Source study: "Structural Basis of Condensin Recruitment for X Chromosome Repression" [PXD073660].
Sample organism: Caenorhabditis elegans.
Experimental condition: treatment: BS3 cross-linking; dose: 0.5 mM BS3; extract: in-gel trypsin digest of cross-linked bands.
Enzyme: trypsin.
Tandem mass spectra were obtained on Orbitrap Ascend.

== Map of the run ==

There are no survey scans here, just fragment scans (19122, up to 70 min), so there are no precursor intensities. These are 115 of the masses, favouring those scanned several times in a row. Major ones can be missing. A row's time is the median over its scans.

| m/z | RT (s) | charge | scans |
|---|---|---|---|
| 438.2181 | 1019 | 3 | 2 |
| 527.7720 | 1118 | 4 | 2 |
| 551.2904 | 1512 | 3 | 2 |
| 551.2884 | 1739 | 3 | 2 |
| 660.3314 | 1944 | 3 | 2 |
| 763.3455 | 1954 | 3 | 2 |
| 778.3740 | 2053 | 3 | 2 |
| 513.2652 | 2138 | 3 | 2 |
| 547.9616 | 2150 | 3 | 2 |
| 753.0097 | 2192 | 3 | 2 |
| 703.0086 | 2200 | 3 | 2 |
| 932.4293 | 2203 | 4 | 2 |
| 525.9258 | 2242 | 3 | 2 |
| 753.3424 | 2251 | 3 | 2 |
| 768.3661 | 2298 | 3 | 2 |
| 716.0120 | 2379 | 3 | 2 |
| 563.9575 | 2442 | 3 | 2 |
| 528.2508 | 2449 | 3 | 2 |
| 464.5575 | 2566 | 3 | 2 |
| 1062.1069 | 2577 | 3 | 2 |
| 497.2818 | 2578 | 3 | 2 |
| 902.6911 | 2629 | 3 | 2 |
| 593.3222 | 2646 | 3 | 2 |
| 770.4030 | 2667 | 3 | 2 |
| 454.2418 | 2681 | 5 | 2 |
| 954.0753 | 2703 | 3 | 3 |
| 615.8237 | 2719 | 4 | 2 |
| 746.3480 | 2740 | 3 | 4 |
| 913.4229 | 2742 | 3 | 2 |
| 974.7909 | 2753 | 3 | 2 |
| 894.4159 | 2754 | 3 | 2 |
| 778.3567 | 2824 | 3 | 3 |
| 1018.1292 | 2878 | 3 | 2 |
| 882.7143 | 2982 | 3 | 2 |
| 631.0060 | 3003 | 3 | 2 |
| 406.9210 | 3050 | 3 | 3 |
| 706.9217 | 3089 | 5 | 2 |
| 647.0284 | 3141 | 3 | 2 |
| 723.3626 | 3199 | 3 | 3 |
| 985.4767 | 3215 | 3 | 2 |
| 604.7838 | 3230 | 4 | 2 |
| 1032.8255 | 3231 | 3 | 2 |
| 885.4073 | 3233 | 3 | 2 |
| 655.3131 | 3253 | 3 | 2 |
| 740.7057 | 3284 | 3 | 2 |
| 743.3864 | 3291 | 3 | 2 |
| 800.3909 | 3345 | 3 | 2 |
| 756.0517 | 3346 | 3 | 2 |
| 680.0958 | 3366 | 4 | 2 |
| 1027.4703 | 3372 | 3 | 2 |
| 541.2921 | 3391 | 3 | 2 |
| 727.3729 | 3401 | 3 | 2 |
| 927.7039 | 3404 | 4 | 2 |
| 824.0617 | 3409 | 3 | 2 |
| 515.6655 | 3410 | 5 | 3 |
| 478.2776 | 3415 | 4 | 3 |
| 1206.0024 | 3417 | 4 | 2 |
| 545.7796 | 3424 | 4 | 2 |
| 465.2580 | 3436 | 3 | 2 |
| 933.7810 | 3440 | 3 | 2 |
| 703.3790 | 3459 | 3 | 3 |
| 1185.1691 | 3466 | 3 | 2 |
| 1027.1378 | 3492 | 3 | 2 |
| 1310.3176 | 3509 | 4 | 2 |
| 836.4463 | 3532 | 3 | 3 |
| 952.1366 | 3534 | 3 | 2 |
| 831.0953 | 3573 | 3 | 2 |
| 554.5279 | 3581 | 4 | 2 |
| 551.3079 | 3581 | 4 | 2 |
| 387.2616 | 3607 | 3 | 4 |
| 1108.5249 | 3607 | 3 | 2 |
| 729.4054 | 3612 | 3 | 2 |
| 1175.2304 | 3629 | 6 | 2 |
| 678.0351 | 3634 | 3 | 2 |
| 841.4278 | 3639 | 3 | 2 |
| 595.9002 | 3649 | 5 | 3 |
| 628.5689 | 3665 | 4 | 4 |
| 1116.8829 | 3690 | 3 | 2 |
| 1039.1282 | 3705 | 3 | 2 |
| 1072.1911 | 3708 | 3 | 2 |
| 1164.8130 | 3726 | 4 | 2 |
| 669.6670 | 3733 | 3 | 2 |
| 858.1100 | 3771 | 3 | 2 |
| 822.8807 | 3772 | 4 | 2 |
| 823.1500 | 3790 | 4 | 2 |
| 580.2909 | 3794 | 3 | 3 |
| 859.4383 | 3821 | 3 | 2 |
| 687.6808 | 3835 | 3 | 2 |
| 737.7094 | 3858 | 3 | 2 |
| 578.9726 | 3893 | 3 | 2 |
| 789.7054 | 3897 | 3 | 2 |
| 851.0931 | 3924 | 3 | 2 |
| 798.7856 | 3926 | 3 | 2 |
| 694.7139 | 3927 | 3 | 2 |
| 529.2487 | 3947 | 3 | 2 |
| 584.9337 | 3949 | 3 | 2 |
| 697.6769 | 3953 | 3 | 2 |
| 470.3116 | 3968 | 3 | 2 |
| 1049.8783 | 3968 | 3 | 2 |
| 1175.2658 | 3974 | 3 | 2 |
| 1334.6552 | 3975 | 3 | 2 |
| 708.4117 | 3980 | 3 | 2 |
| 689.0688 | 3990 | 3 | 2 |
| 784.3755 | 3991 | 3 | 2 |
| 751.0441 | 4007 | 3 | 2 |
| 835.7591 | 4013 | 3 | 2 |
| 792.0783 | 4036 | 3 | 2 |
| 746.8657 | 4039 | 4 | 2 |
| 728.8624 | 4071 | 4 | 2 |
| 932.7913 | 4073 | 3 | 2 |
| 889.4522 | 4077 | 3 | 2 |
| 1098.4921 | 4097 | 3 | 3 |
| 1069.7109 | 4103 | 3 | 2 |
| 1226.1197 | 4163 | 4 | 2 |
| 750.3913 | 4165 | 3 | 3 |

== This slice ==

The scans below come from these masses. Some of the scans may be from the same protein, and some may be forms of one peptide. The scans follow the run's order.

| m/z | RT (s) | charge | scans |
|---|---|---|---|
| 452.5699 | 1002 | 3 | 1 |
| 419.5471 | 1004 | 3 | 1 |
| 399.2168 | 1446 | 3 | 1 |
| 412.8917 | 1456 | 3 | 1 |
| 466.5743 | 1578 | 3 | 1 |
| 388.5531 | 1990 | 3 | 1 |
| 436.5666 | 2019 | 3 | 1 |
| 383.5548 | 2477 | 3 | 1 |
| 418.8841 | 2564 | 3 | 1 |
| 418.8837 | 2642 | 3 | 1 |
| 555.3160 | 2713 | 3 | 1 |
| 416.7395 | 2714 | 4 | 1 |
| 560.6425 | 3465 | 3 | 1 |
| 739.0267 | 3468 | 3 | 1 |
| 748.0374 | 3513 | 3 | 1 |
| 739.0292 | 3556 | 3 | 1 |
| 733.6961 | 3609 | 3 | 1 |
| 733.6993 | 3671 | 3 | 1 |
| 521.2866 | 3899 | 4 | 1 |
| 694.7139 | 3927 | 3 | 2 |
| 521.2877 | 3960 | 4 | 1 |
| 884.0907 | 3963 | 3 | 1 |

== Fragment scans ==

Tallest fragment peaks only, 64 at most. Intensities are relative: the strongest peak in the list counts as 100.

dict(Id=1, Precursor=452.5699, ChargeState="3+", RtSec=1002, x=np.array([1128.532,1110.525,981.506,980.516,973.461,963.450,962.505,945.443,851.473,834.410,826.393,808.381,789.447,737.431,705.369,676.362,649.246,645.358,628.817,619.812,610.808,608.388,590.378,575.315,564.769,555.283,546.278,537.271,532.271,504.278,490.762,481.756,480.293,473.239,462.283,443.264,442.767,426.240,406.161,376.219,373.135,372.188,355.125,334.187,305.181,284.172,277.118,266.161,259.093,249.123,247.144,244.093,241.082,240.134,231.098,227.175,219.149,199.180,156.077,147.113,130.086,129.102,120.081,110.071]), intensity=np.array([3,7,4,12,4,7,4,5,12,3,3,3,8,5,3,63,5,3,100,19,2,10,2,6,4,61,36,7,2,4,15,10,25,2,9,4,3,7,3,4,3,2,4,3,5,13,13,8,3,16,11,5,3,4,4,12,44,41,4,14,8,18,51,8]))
Shortlist:
#1 VFEENEKPVHK (high)
Protein: Zinc finger protein sdc-3 (sdc-3, P34706)
Peak identities: [(110.071, "imm H"), (120.081, "imm F"), (129.102, "y1-H2O"), (130.086, "y1-NH3"), (147.113, "y1"), (219.149, "a2"), (231.098, "internal EE-CO"), (241.082, "internal EE-H2O"), (244.093, "internal EN"), (247.144, "b2"), (249.123, "internal FE-CO"), (259.093, "internal EE"), (266.161, "y2-H2O"), (277.118, "internal FE"), (284.172, "y2"), (334.187, "internal PVH"), (355.125, "internal EEN-H2O"), (372.188, "internal NEK"), (373.135, "internal EEN"), (406.161, "internal FEE"), (426.240, "y7++"), (462.283, "y4-H2O"), (480.293, "y4"), (481.756, "y8-H2O++"), (490.762, "y8++"), (546.278, "y9-H2O++"), (555.283, "y9++"), (608.388, "y5"), (619.812, "y10-H2O++"), (628.817, "y10++"), (737.431, "y6"), (851.473, "y7"), (962.505, "y8-H2O"), (973.461, "b8"), (980.516, "y8")]

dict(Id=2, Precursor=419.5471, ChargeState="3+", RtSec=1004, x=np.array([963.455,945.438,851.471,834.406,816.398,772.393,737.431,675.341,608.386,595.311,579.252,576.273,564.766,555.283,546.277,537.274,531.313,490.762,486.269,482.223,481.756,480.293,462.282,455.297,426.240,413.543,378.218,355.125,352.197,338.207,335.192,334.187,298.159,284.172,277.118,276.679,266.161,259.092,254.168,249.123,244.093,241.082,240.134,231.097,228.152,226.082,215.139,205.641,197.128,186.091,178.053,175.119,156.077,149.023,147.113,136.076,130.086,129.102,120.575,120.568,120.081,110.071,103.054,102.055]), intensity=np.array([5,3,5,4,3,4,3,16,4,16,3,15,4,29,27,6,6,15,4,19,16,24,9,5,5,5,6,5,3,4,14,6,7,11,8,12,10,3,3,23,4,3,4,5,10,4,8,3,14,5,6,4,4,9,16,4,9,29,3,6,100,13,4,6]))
Relative to scan 1, this peptide measures about 99.07 Da lighter. Shared peaks include scan 1's y2, y4, y5, y6, y7, y7++, y8++ and y9++.
Shortlist:
#1 FEENEKPVHK (high)
Protein: Zinc finger protein sdc-3 (sdc-3, P34706)
Peak identities: [(102.055, "imm E"), (110.071, "imm H"), (120.081, "imm F"), (129.102, "y1-H2O"), (130.086, "y1-NH3"), (147.113, "y1"), (197.128, "internal PV"), (226.082, "internal EN-H2O"), (231.097, "internal EE-CO"), (241.082, "internal EE-H2O"), (244.093, "internal EN"), (249.123, "a2"), (259.092, "internal EE"), (266.161, "y2-H2O"), (277.118, "b2"), (284.172, "y2"), (334.187, "internal PVH"), (413.543, "p-H2O+++"), (426.240, "y7++"), (462.282, "y4-H2O"), (480.293, "y4"), (481.756, "y8-H2O++"), (490.762, "y8++"), (546.277, "y9-H2O++"), (555.283, "y9++"), (608.386, "y5"), (737.431, "y6"), (851.471, "y7")]

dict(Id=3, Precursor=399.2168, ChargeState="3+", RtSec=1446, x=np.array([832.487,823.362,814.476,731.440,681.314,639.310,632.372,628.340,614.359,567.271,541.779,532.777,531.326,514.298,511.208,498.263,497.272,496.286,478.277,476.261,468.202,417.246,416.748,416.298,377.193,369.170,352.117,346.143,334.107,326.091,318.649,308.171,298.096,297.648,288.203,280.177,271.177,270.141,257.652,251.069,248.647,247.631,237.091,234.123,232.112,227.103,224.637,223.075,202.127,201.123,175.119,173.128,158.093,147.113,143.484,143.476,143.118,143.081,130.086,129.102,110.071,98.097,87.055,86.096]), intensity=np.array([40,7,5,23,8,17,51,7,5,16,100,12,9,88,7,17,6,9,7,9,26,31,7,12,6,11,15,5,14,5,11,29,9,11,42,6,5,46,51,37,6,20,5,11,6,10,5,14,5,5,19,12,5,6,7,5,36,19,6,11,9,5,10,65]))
Shortlist:
#1 ISM(diox)TVTDRIK (fairly high)
Protein: Zinc finger protein sdc-3 (sdc-3, P34706)
Peak identities: [(86.096, "imm L/I"), (129.102, "y1-H2O"), (130.086, "y1-NH3"), (147.113, "y1"), (173.128, "a2"), (201.123, "b2"), (223.075, "internal SM(diox)-CO"), (251.069, "internal SM(diox)"), (257.652, "y4-NH3++"), (334.107, "internal SM(diox)T-H2O"), (346.143, "b3-H2O"), (352.117, "internal SM(diox)T"), (416.298, "y3"), (416.748, "y7++"), (498.263, "y8++"), (514.298, "y4-NH3"), (531.326, "y4"), (532.777, "y9-H2O++"), (541.779, "y9++"), (614.359, "y5-H2O"), (632.372, "y5"), (731.440, "y6"), (814.476, "y7-H2O"), (832.487, "y7")]

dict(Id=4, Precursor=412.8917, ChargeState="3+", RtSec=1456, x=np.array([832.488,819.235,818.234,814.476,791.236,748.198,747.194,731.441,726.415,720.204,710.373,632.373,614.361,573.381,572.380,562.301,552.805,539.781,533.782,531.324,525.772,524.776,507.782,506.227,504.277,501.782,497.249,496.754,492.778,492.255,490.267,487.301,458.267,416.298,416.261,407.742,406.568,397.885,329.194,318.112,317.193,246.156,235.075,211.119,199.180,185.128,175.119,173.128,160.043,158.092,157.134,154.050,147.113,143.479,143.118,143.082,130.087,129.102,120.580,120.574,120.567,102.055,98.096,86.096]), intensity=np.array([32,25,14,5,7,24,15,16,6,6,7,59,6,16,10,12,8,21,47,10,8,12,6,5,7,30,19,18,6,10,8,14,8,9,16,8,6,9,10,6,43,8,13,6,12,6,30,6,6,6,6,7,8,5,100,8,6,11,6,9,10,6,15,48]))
Compared with scan 3, the neutral mass is about 41.02 Da heavier. Recurring here: that scan's y1, y3, y4, y5, y6 and y7.
Shortlist:
#1 (cam)-ISM(ox)TVTDRIK (medium)
Protein: Zinc finger protein sdc-3 (sdc-3, P34706), if the peptide is right
Peak identities: [(86.096, "imm L/I"), (129.102, "y1-H2O"), (130.087, "y1-NH3"), (143.118, "a1"), (147.113, "y1"), (235.075, "internal SM(ox)"), (407.742, "y7-H2O++"), (416.298, "y3"), (458.267, "y8-CH4SO++"), (490.267, "y8++"), (501.782, "y9-CH4SO++"), (506.227, "b4"), (524.776, "y9-H2O++"), (531.324, "y4"), (533.782, "y9++"), (614.361, "y5-H2O"), (632.373, "y5"), (731.441, "y6"), (814.476, "y7-H2O"), (832.488, "y7")]

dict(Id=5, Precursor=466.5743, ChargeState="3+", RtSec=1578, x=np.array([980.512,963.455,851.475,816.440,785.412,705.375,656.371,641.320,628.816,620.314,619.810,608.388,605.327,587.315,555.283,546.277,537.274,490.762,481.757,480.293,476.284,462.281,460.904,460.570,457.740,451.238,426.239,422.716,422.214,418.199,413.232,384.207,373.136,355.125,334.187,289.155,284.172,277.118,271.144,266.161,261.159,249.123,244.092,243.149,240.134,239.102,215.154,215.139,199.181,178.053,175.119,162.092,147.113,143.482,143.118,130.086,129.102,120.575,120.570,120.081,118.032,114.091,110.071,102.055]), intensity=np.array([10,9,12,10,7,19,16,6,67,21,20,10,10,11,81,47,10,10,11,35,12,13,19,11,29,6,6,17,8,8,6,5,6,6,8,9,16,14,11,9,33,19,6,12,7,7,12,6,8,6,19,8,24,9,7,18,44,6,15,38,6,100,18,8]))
Compared with scan 1, this peptide measures about 42.01 Da heavier. Shared peaks include that scan's y4, y5, y7, y7++, y8, y8++, y9++ and y10++. Moved by the same mass: scan 1's b2 to 289.155.
Shortlist:
#1 (ac)-VFEENEKPVHK (fairly high)
Protein: Zinc finger protein sdc-3 (sdc-3, P34706)
Peak identities: [(102.055, "imm E"), (110.071, "imm H"), (114.091, "a1"), (120.081, "imm F"), (129.102, "y1-H2O"), (130.086, "y1-NH3"), (147.113, "y1"), (244.092, "internal EN"), (249.123, "internal FE-CO"), (261.159, "a2"), (266.161, "y2-H2O"), (271.144, "b2-H2O"), (277.118, "internal FE"), (284.172, "y2"), (289.155, "b2"), (334.187, "internal PVH"), (355.125, "internal EEN-H2O"), (373.136, "internal EEN"), (418.199, "b3"), (426.239, "y7++"), (460.570, "p-H2O+++"), (462.281, "y4-H2O"), (480.293, "y4"), (481.757, "y8-H2O++"), (490.762, "y8++"), (546.277, "y9-H2O++"), (555.283, "y9++"), (608.388, "y5"), (619.810, "y10-H2O++"), (620.314, "y10-H2O++ isotope"), (628.816, "y10++"), (851.475, "y7"), (980.512, "y8")]

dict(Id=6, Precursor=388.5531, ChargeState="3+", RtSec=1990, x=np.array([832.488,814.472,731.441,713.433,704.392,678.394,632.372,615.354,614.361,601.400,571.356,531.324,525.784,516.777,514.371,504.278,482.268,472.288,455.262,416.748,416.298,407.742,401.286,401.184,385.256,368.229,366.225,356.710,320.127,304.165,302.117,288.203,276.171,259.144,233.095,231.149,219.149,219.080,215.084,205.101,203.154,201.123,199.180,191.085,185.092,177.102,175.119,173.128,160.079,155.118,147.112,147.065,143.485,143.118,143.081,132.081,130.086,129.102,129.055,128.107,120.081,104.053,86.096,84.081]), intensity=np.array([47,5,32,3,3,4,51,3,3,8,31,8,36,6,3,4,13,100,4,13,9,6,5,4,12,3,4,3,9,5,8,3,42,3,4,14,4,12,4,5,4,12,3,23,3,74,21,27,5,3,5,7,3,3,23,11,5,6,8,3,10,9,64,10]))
Compared with scan 3, the neutral mass is about 31.99 Da lighter. Shared peaks include scan 3's b2, y1, y3, y4, y5, y6, y7 and y7++. Shifted by that mass, divided by the ion's charge: that scan's y8++ to 482.268, y9++ to 525.784.
Shortlist:
#1 ISMTVTDRIK (high)
Protein: Zinc finger protein sdc-3 (sdc-3, P34706)
Peak identities: [(84.081, "imm K-NH3"), (86.096, "imm L/I"), (104.053, "imm M"), (129.102, "y1-H2O"), (130.086, "y1-NH3"), (147.112, "y1"), (173.128, "a2"), (191.085, "internal SM-CO"), (201.123, "b2"), (205.101, "internal MT-CO"), (215.084, "internal MT-H2O"), (219.080, "internal SM"), (233.095, "internal MT"), (302.117, "internal SMT-H2O"), (304.165, "a3"), (320.127, "internal SMT"), (366.225, "y6++"), (407.742, "y7-H2O++"), (416.298, "y3"), (416.748, "y7++"), (482.268, "y8++"), (516.777, "y9-H2O++"), (525.784, "y9++"), (531.324, "y4"), (614.361, "y5-H2O"), (632.372, "y5"), (713.433, "y6-H2O"), (731.441, "y6"), (814.472, "y7-H2O"), (832.488, "y7")]

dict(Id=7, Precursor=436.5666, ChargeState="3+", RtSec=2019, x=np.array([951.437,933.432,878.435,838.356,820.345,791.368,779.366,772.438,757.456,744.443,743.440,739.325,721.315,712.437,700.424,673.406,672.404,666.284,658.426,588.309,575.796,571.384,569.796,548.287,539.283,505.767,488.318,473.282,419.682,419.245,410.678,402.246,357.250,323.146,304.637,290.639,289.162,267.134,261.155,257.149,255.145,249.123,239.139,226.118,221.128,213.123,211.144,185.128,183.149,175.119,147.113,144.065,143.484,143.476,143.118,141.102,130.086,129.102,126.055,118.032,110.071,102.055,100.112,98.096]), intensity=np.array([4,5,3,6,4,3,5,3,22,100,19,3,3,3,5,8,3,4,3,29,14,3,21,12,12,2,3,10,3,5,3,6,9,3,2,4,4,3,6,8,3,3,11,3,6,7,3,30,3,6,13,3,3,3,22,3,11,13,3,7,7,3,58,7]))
Shortlist:
#1 (+26)-SVEEHETLPLK (medium)
Protein: Zinc finger protein sdc-3 (sdc-3, P34706), if the peptide is right
Peak identities: [(102.055, "imm E"), (110.071, "imm H"), (129.102, "y1-H2O"), (130.086, "y1-NH3"), (147.113, "y1"), (185.128, "a2"), (213.123, "b2"), (304.637, "b5++"), (357.250, "y3"), (410.678, "b7-H2O++"), (419.245, "y7++"), (419.682, "b7++"), (539.283, "y9-H2O++"), (548.287, "y9++"), (571.384, "y5"), (700.424, "y6"), (820.345, "b7-H2O"), (838.356, "b7"), (933.432, "b8-H2O"), (951.437, "b8")]

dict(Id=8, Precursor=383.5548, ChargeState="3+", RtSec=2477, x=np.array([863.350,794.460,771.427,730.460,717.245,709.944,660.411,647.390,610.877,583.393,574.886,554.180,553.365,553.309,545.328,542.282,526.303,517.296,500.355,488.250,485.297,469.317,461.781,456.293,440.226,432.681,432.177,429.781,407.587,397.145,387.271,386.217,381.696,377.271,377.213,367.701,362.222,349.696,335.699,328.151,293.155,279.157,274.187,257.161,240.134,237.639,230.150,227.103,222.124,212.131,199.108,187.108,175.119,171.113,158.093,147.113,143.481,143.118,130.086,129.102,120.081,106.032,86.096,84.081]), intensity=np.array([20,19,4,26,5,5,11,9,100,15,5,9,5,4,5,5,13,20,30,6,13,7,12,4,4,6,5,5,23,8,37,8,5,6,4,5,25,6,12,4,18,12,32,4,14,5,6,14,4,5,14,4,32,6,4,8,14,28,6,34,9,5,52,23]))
Shortlist:
#1 PEKFM(ox)LLVR (high)
Protein: Zinc finger protein sdc-3 (sdc-3, P34706)
Peak identities: [(84.081, "imm K-NH3"), (86.096, "imm L/I"), (120.081, "imm F"), (158.093, "y1-NH3"), (175.119, "y1"), (199.108, "a2"), (227.103, "b2"), (257.161, "y2-NH3"), (274.187, "y2"), (362.222, "p-CH4SO+++"), (381.696, "b6++"), (387.271, "y3"), (429.781, "y7-CH4SO++"), (461.781, "y7++"), (500.355, "y4"), (517.296, "y8-H2O++"), (526.303, "y8++"), (583.393, "y5-CH4SO"), (647.390, "y5"), (730.460, "y6-CH4SO"), (794.460, "y6")]

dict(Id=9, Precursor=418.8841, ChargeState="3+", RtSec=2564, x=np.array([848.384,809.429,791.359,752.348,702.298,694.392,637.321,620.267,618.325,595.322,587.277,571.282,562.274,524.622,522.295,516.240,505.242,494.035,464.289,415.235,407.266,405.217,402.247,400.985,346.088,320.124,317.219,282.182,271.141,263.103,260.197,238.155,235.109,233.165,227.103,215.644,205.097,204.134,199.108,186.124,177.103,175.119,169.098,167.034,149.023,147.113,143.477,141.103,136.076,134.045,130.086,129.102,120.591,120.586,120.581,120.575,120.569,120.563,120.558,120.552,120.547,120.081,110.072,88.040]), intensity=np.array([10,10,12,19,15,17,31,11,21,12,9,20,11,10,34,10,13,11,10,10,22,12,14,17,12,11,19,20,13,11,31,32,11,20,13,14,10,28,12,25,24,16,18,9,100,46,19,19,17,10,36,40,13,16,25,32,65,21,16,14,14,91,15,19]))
Shortlist:
#1 IK(cam)GFDDDFIK (low)
#2 (cam)-IKGFDDDFIK (very low)
Protein: Zinc finger protein sdc-3 (sdc-3, P34706), if the peptide is right
Peak identities (best match): [(88.040, "imm D"), (120.081, "imm F"), (129.102, "y1-H2O"), (130.086, "y1-NH3"), (141.103, "b2-H2O++"), (147.113, "y1"), (204.134, "y3++"), (260.197, "y2"), (282.182, "b2-NH3"), (320.124, "internal GFD"), (346.088, "internal DDD"), (407.266, "y3"), (505.242, "internal K(cam)GFD"), (522.295, "y4"), (562.274, "y9-H2O++"), (571.282, "y9++"), (618.325, "b5"), (637.321, "y5"), (752.348, "y6"), (848.384, "b7")]

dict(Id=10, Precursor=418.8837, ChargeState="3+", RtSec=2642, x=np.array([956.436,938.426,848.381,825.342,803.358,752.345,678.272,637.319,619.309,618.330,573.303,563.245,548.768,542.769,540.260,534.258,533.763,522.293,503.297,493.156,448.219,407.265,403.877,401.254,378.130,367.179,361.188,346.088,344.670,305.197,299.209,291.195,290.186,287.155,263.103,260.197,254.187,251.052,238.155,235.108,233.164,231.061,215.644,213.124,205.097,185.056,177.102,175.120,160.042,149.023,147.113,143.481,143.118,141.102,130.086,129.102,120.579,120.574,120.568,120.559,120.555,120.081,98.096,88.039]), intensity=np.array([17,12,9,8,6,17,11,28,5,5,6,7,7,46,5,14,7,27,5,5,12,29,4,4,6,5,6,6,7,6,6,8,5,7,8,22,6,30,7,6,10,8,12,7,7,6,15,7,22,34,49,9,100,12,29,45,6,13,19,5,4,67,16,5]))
Shortlist:
#1 (cam)-IKGFDDDFIK (medium)
#2 IK(cam)GFDDDFIK (very low)
Protein: Zinc finger protein sdc-3 (sdc-3, P34706)
Peak identities (best match): [(88.039, "imm D"), (120.081, "imm F"), (129.102, "y1-H2O"), (130.086, "y1-NH3"), (141.102, "b2-H2O++"), (143.118, "a1"), (147.113, "y1"), (177.102, "internal GF-CO"), (205.097, "internal GF"), (231.061, "internal DD"), (235.108, "internal FD-CO"), (260.197, "y2"), (263.103, "internal FD"), (299.209, "b2"), (346.088, "internal DDD"), (367.179, "b6++"), (378.130, "internal FDD"), (407.265, "y3"), (448.219, "internal KGFD"), (493.156, "internal FDDD"), (503.297, "b4"), (522.293, "y4"), (533.763, "y9-H2O++"), (534.258, "y9-NH3++"), (542.769, "y9++"), (618.330, "b5"), (619.309, "y5-H2O"), (637.319, "y5"), (752.345, "y6"), (848.381, "b7"), (938.426, "y8-H2O"), (956.436, "y8")]

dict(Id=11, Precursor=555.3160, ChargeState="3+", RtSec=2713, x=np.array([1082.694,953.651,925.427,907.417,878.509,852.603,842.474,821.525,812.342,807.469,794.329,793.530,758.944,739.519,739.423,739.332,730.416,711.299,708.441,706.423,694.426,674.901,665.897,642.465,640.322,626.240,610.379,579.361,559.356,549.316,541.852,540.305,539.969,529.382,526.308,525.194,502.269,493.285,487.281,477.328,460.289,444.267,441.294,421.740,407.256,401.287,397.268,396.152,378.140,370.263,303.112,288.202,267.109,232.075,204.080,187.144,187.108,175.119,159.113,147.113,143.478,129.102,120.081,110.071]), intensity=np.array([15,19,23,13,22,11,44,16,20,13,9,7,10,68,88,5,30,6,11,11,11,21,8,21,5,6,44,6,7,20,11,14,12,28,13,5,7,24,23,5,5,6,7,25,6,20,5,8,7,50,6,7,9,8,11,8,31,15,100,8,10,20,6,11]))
Shortlist:
#1 SVEEHETLPLKIIR (high)
Protein: Zinc finger protein sdc-3 (sdc-3, P34706)
Peak identities: [(110.071, "imm H"), (159.113, "a2"), (175.119, "y1"), (187.108, "b2"), (267.109, "internal EH"), (288.202, "y2"), (370.263, "y6++"), (378.140, "internal EEH-H2O"), (396.152, "internal EEH"), (401.287, "y3"), (477.328, "y8++"), (493.285, "y12+++"), (525.194, "internal EEHE"), (526.308, "y13+++"), (529.382, "y4"), (541.852, "y9++"), (549.316, "p-H2O+++"), (610.379, "y10++"), (642.465, "y5"), (665.897, "y11-H2O++"), (674.901, "y11++"), (711.299, "b6"), (730.416, "y12-H2O++"), (739.423, "y12++"), (739.519, "y6"), (794.329, "b7-H2O"), (812.342, "b7"), (852.603, "y7"), (907.417, "b8-H2O"), (925.427, "b8"), (953.651, "y8"), (1082.694, "y9")]

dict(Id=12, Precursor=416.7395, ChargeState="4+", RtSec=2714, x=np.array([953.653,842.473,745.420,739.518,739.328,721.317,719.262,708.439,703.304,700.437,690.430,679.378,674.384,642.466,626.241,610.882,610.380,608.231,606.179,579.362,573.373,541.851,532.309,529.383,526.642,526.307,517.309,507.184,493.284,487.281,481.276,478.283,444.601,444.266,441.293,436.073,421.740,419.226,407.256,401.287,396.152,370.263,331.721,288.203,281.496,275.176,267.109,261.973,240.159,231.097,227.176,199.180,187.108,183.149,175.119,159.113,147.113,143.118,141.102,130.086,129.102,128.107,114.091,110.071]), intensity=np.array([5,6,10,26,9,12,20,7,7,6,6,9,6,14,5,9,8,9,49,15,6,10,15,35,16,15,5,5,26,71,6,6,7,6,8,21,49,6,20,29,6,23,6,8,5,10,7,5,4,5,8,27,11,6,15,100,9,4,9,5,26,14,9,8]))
The same neutral mass as scan 11, in a different charge state and at about the same time. Recurring here: that scan's y5, y6, y6++, y8, y9++, y10++, y12+++ and y13+++.
Shortlist:
#1 SVEEHETLPLKIIR (high)
Protein: Zinc finger protein sdc-3 (sdc-3, P34706)
Peak identities: [(110.071, "imm H"), (159.113, "a2"), (175.119, "y1"), (187.108, "b2"), (288.203, "y2"), (370.263, "y6++"), (396.152, "internal EEH"), (401.287, "y3"), (407.256, "y10+++"), (493.284, "y12+++"), (526.307, "y13+++"), (526.642, "y13+++ isotope"), (529.383, "y4"), (541.851, "y9++"), (610.380, "y10++"), (610.882, "y10++ isotope"), (642.466, "y5"), (739.518, "y6"), (745.420, "b13++"), (953.653, "y8")]

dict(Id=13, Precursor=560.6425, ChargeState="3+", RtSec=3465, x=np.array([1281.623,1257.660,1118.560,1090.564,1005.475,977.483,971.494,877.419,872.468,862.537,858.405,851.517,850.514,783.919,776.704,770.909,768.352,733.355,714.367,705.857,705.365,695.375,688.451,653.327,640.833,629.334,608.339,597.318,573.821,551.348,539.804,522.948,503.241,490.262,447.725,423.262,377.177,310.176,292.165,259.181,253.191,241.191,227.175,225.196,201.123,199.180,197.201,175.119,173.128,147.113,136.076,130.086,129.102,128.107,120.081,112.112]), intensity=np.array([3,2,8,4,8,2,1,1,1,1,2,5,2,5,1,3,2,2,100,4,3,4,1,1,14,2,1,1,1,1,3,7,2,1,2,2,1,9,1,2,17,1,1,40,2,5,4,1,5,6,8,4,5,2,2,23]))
Shortlist:
#1 (+26)-ILFSDRNISGQIYK (medium)
Protein: Zinc finger protein sdc-3 (sdc-3, P34706), if the peptide is right
Peak identities: [(112.112, "a1"), (120.081, "imm F"), (129.102, "y1-H2O"), (130.086, "y1-NH3"), (136.076, "imm Y"), (147.113, "y1"), (173.128, "internal IS-CO"), (201.123, "internal IS"), (225.196, "a2"), (253.191, "b2"), (292.165, "y2-H2O"), (310.176, "y2"), (423.262, "y3"), (539.804, "y9++"), (597.318, "y10++"), (608.339, "y5"), (629.334, "b11++"), (640.833, "y11++"), (695.375, "y6"), (705.365, "y12-H2O++"), (705.857, "y12-NH3++"), (714.367, "y12++"), (770.909, "y13++"), (872.468, "b7"), (1257.660, "b11")]

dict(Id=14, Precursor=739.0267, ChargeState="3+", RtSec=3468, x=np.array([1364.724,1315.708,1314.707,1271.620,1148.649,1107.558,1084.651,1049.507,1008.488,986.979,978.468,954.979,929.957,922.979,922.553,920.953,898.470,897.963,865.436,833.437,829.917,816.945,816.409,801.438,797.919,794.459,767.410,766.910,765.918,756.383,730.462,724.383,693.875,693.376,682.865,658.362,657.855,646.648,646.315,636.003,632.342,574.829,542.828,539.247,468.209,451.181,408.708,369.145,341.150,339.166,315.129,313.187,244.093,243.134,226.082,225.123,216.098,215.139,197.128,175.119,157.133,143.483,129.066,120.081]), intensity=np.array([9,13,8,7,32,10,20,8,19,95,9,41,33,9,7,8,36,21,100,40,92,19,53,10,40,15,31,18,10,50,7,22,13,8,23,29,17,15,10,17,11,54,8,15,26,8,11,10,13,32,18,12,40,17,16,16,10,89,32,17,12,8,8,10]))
Shortlist:
#1 EINEAFM(ox)TDPEKFM(ox)LLVR (fairly high)
Protein: Zinc finger protein sdc-3 (sdc-3, P34706)
Peak identities: [(120.081, "imm F"), (175.119, "y1"), (215.139, "a2"), (216.098, "internal NE-CO"), (225.123, "b2-H2O"), (226.082, "internal NE-H2O"), (243.134, "b2"), (244.093, "internal NE"), (315.129, "internal NEA"), (339.166, "b3-H2O"), (468.209, "b4-H2O"), (539.247, "b5-H2O"), (542.828, "y9-CH4SO++"), (574.829, "y9++"), (632.342, "y10++"), (682.865, "y11++"), (724.383, "y12-CH4SO++"), (730.462, "y6-CH4SO"), (756.383, "y12++"), (794.459, "y6"), (797.919, "y13-CH4SO++"), (829.917, "y13++"), (833.437, "y14-CH4SO++"), (865.436, "y14++"), (897.963, "y15-CH4SO++"), (898.470, "y15-CH4SO++ isotope"), (920.953, "y15-H2O++"), (922.553, "y7"), (929.957, "y15++"), (954.979, "y16-CH4SO++"), (978.468, "y16-NH3++"), (986.979, "y16++"), (1084.651, "y9-CH4SO"), (1148.649, "y9"), (1364.724, "y11")]

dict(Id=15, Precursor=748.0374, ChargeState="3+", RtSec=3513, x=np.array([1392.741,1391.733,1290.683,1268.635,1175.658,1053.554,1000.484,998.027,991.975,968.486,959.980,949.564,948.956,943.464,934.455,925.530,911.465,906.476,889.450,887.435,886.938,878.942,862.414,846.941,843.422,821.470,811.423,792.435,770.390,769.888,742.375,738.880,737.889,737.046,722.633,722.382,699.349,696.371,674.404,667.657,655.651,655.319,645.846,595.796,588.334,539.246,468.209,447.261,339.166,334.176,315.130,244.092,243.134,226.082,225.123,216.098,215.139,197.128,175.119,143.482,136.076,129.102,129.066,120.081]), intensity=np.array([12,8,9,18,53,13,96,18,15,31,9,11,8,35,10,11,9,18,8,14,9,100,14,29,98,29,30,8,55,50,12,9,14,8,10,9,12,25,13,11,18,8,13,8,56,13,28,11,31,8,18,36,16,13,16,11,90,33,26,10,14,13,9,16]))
Shortlist: none found

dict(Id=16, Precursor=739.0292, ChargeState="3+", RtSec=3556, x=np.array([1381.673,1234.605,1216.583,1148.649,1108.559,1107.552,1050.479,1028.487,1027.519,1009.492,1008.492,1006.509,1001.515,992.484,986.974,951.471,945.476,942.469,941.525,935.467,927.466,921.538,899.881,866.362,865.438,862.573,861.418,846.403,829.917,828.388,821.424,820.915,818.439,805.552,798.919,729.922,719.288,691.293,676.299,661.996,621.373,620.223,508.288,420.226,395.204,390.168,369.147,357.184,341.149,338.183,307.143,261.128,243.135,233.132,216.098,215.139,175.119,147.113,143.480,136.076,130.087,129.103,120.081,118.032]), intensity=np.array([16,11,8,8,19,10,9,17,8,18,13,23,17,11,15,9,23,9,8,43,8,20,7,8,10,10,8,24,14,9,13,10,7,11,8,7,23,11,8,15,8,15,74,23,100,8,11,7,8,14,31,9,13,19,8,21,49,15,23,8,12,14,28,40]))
Shortlist:
#1 EINEAFM(ox)TDPEKFM(ox)LLVR (low)
Protein: Zinc finger protein sdc-3 (sdc-3, P34706), if the peptide is right
Peak identities: [(120.081, "imm F"), (175.119, "y1"), (215.139, "a2"), (243.135, "b2"), (357.184, "b3"), (820.915, "y13-H2O++"), (821.424, "y13-H2O++ isotope"), (829.917, "y13++"), (865.438, "y14++"), (986.974, "y16++"), (1148.649, "y9")]

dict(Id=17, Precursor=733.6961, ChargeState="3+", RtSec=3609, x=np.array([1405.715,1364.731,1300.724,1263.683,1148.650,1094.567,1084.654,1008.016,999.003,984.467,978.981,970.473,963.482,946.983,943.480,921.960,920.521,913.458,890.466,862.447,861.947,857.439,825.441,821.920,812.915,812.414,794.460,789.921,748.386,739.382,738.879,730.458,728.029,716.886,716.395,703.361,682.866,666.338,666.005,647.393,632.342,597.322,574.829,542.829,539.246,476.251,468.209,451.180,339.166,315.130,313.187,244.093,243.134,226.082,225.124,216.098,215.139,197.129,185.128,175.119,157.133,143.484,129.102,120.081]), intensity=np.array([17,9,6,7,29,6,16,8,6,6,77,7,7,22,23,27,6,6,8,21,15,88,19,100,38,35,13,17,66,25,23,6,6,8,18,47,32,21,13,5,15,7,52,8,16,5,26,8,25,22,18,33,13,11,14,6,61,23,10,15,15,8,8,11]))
Compared with scan 14, this peptide measures about 15.99 Da lighter. The peaks in common include that scan's b2, y1, y6, y9, y9++, y10++, y11 and y11++. Moved by the same mass, divided by the ion's charge: scan 14's y12++ to 748.386, y13++ to 821.920, y14++ to 857.439, y15++ to 921.960, y16++ to 978.981.
Shortlist:
#1 EINEAFMTDPEKFM(ox)LLVR (high)
Protein: Zinc finger protein sdc-3 (sdc-3, P34706)
Peak identities: [(120.081, "imm F"), (175.119, "y1"), (215.139, "a2"), (216.098, "internal NE-CO"), (225.124, "b2-H2O"), (226.082, "internal NE-H2O"), (243.134, "b2"), (244.093, "internal NE"), (315.130, "internal NEA"), (339.166, "b3-H2O"), (468.209, "b4-H2O"), (539.246, "b5-H2O"), (542.829, "y9-CH4SO++"), (574.829, "y9++"), (632.342, "y10++"), (647.393, "y5"), (682.866, "y11++"), (728.029, "p-NH3+++"), (730.458, "y6-CH4SO"), (739.382, "y12-H2O++"), (748.386, "y12++"), (789.921, "y13-CH4SO++"), (794.460, "y6"), (812.915, "y13-H2O++"), (821.920, "y13++"), (825.441, "y14-CH4SO++"), (857.439, "y14++"), (921.960, "y15++"), (946.983, "y16-CH4SO++"), (970.473, "y16-NH3++"), (978.981, "y16++"), (1084.654, "y9-CH4SO"), (1148.650, "y9"), (1263.683, "y10"), (1300.724, "y11-CH4SO"), (1364.731, "y11")]

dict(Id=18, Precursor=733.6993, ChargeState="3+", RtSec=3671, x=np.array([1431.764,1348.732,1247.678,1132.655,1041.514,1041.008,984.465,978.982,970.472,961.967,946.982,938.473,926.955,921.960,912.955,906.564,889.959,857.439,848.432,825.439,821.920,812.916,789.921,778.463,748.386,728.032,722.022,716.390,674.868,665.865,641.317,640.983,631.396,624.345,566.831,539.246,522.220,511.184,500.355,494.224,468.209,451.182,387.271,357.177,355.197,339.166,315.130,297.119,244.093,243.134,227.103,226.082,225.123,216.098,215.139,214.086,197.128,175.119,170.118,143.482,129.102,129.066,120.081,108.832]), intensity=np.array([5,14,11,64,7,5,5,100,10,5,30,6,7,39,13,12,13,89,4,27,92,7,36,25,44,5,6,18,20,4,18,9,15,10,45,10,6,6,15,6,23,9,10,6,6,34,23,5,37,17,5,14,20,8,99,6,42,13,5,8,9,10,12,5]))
Same precursor as scan 17. A modification may sit on another residue here, which would move the fragments between the two sites. The peaks in common include that scan's b2, y1, y12++, y13++, y14++, y15++ and y16++.
Shortlist:
#1 EINEAFM(ox)TDPEKFMLLVR (high)
Protein: Zinc finger protein sdc-3 (sdc-3, P34706)
Peak identities: [(120.081, "imm F"), (175.119, "y1"), (215.139, "a2"), (216.098, "internal NE-CO"), (225.123, "b2-H2O"), (226.082, "internal NE-H2O"), (227.103, "internal PE"), (243.134, "b2"), (244.093, "internal NE"), (297.119, "internal NEA-H2O"), (315.130, "internal NEA"), (339.166, "b3-H2O"), (355.197, "internal PEK"), (357.177, "b3"), (387.271, "y3"), (468.209, "b4-H2O"), (500.355, "y4"), (511.184, "internal FM(ox)TD"), (539.246, "b5-H2O"), (566.831, "y9++"), (624.345, "y10++"), (631.396, "y5"), (665.865, "y11-H2O++"), (674.868, "y11++"), (716.390, "y12-CH4SO++"), (748.386, "y12++"), (778.463, "y6"), (789.921, "y13-CH4SO++"), (812.916, "y13-H2O++"), (821.920, "y13++"), (825.439, "y14-CH4SO++"), (848.432, "y14-H2O++"), (857.439, "y14++"), (889.959, "y15-CH4SO++"), (906.564, "y7"), (912.955, "y15-H2O++"), (921.960, "y15++"), (946.982, "y16-CH4SO++"), (970.472, "y16-NH3++"), (978.982, "y16++"), (1132.655, "y9"), (1247.678, "y10"), (1348.732, "y11"), (1431.764, "y12-CH4SO")]

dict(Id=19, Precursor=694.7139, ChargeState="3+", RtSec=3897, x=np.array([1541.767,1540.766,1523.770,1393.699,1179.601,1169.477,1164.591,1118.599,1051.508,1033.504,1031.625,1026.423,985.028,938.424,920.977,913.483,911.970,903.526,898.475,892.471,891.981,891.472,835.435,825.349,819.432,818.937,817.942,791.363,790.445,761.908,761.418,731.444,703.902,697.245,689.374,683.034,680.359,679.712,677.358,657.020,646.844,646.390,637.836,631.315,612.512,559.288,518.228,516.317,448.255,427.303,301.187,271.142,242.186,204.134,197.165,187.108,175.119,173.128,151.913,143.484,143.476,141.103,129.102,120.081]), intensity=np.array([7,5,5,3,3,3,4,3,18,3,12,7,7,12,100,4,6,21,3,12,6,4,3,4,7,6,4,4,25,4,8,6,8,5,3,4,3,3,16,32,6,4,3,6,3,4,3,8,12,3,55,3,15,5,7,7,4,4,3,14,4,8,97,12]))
Shortlist: not identified

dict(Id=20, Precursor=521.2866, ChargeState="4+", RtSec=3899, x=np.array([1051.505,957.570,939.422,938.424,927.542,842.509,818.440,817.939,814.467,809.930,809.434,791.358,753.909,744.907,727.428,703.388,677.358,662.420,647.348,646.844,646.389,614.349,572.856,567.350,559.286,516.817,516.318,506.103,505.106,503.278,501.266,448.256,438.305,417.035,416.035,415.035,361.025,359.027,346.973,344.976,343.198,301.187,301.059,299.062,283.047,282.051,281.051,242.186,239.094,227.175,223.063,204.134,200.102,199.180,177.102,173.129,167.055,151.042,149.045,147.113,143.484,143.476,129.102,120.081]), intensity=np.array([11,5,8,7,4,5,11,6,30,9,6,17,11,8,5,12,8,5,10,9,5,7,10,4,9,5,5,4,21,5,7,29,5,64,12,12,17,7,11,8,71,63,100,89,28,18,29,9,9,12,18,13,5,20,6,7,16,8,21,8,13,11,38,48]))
Shortlist: no reliable match

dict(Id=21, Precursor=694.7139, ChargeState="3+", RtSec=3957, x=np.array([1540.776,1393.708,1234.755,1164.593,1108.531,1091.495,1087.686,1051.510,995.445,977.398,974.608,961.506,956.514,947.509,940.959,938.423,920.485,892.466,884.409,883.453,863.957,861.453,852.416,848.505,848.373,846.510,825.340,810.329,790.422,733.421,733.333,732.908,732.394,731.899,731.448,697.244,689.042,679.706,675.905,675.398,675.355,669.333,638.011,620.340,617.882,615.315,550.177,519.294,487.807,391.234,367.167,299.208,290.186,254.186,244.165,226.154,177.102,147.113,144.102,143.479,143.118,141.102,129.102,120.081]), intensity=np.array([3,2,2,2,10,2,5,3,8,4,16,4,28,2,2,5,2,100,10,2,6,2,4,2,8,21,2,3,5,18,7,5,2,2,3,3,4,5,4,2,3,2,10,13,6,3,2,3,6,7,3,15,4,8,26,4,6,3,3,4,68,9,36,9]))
Shortlist:
#1 (cam)-IKGFDDDFIKLLTQFPK (low)
#2 IK(cam)GFDDDFIKLLTQFPK (very low)
Protein: Zinc finger protein sdc-3 (sdc-3, P34706), if the peptide is right
Peak identities (best match): [(120.081, "imm F"), (129.102, "y1-H2O"), (141.102, "b2-H2O++"), (143.118, "a1"), (147.113, "y1"), (226.154, "y2-H2O"), (244.165, "y2"), (299.208, "b2"), (391.234, "y3"), (487.807, "y8++"), (519.294, "y4"), (617.882, "y10++"), (620.340, "y5"), (638.011, "y16+++"), (675.355, "b11++"), (675.398, "y11++"), (689.042, "p-NH3+++"), (731.899, "b12++"), (732.394, "b12++ isotope"), (732.908, "y12++"), (733.421, "y6"), (790.422, "y13++"), (846.510, "y7"), (848.373, "b7"), (863.957, "y14++"), (883.453, "y15-H2O++"), (892.466, "y15++"), (947.509, "y16-H2O++"), (956.514, "y16++"), (974.608, "y8"), (995.445, "b8"), (1087.686, "y9"), (1091.495, "b9-NH3"), (1108.531, "b9"), (1234.755, "y10")]

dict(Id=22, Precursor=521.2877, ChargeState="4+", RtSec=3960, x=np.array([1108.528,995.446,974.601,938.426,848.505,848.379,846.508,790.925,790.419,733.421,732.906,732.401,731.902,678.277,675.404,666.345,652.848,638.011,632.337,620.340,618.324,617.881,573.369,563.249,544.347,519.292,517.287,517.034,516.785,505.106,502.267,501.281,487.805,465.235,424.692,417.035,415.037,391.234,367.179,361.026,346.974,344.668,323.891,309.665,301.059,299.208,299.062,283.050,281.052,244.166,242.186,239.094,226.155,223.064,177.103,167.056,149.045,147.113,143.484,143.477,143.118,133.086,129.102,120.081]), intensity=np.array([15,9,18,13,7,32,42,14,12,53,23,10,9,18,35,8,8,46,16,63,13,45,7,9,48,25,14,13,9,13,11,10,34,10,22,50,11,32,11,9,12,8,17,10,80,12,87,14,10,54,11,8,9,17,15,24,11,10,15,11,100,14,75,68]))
Shortlist:
#1 IK(cam)GFDDDFIKLLTQFPK (low)
#2 IKGFD(cam)DDFIKLLTQFPK (very low)
Protein: Zinc finger protein sdc-3 (sdc-3, P34706), if the peptide is right
Peak identities (best match): [(120.081, "imm F"), (129.102, "y1-H2O"), (147.113, "y1"), (226.155, "y2-H2O"), (242.186, "internal IK"), (244.166, "y2"), (299.208, "b2"), (309.665, "b5++"), (367.179, "b6++"), (391.234, "y3"), (424.692, "b7++"), (487.805, "y8++"), (501.281, "y4-H2O"), (502.267, "y4-NH3"), (516.785, "p-H2O++++"), (517.034, "p-NH3++++"), (517.287, "p-NH3++++ isotope"), (519.292, "y4"), (544.347, "y9++"), (617.881, "y10++"), (618.324, "b5"), (620.340, "y5"), (731.902, "b12++"), (732.401, "b12++ isotope"), (732.906, "y12++"), (733.421, "y6"), (790.419, "y13++"), (790.925, "y13++ isotope"), (846.508, "y7"), (848.379, "b7"), (974.601, "y8"), (995.446, "b8"), (1108.528, "b9")]

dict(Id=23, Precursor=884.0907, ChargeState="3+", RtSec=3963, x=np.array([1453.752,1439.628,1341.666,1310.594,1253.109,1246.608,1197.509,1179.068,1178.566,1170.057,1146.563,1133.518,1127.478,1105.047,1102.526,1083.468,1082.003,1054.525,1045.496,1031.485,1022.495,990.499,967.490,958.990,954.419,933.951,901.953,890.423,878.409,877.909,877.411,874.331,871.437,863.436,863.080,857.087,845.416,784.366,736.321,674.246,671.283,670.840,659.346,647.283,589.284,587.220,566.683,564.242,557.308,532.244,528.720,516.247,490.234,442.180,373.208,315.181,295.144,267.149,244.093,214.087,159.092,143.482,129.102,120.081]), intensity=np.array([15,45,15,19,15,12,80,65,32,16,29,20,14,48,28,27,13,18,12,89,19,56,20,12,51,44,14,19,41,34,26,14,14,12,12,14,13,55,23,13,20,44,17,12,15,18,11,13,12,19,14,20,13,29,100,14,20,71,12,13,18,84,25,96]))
Shortlist:
#1 FFM(ox)TQIIWKEINEAFM(ox)TDPEK (high)
Protein: Zinc finger protein sdc-3 (sdc-3, P34706)
Peak identities: [(120.081, "imm F"), (129.102, "y1-H2O"), (159.092, "imm W"), (244.093, "internal NE"), (267.149, "a2"), (295.144, "b2"), (315.181, "internal WK"), (373.208, "y3"), (442.180, "b3"), (490.234, "internal M(ox)TQI"), (557.308, "internal IWKE"), (589.284, "y5"), (647.283, "y11-NH3++"), (670.840, "b10++"), (671.283, "b5"), (736.321, "y6"), (784.366, "b6"), (845.416, "y14-CH4SO++"), (877.411, "y14++"), (877.909, "y14++ isotope"), (878.409, "p-NH3+++"), (890.423, "y8-CH4SO"), (901.953, "y15-CH4SO++"), (933.951, "y15++"), (954.419, "y8"), (990.499, "y16++"), (1022.495, "b16-H2O++"), (1031.485, "b16++"), (1054.525, "y17++"), (1083.468, "y9"), (1105.047, "y18++"), (1133.518, "y10-CH4SO"), (1146.563, "y19-CH4SO++"), (1170.057, "y19-NH3++"), (1178.566, "y19++"), (1179.068, "b19-H2O++"), (1197.509, "y10"), (1310.594, "y11"), (1439.628, "y12"), (1453.752, "b11")]

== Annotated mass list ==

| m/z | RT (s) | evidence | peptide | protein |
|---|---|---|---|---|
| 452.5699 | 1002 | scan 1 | VFEENEKPVHK | sdc-3 |
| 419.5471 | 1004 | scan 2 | FEENEKPVHK | sdc-3 |
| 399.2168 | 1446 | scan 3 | ISM(diox)TVTDRIK | sdc-3 |
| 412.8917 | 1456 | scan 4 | (cam)-ISM(ox)TVTDRIK (uncertain) | sdc-3, if the peptide is right |
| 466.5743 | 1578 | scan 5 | (ac)-VFEENEKPVHK | sdc-3 |
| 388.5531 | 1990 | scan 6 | ISMTVTDRIK | sdc-3 |
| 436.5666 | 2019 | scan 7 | (+26)-SVEEHETLPLK (uncertain) | sdc-3, if the peptide is right |
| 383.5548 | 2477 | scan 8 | PEKFM(ox)LLVR | sdc-3 |
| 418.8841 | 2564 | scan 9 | IK(cam)GFDDDFIK (uncertain) | sdc-3, if the peptide is right |
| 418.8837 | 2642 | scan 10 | (cam)-IKGFDDDFIK (site uncertain) | sdc-3 |
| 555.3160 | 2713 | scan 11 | SVEEHETLPLKIIR | sdc-3 |
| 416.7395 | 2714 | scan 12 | SVEEHETLPLKIIR | sdc-3 |
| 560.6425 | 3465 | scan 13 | (+26)-ILFSDRNISGQIYK (uncertain) | sdc-3, if the peptide is right |
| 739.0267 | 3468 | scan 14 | EINEAFM(ox)TDPEKFM(ox)LLVR | sdc-3 |
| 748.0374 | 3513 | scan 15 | no label | - |
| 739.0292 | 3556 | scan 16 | EINEAFM(ox)TDPEKFM(ox)LLVR (only a guess) | sdc-3, if the peptide is right |
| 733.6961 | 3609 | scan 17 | EINEAFMTDPEKFM(ox)LLVR | sdc-3 |
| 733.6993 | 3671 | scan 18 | EINEAFM(ox)TDPEKFMLLVR | sdc-3 |
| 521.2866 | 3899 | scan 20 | no label | - |
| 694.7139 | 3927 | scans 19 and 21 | (cam)-IKGFDDDFIKLLTQFPK (uncertain) | sdc-3, if the peptide is right |
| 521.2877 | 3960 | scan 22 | IK(cam)GFDDDFIKLLTQFPK (uncertain) | sdc-3, if the peptide is right |
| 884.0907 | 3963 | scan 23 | FFM(ox)TQIIWKEINEAFM(ox)TDPEK | sdc-3 |

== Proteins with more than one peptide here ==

- Scans 1, 2, 3, 5, 6, 8, 10, 11, 12, 14, 17, 18 and 23: 8 peptides of Zinc finger protein sdc-3 (sdc-3, P34706). These scans cover residues 1788-1839 and 1854-1871 of its 2150 residues. Scans 4, 7, 9, 13, 16, 21 and 22 may belong here too.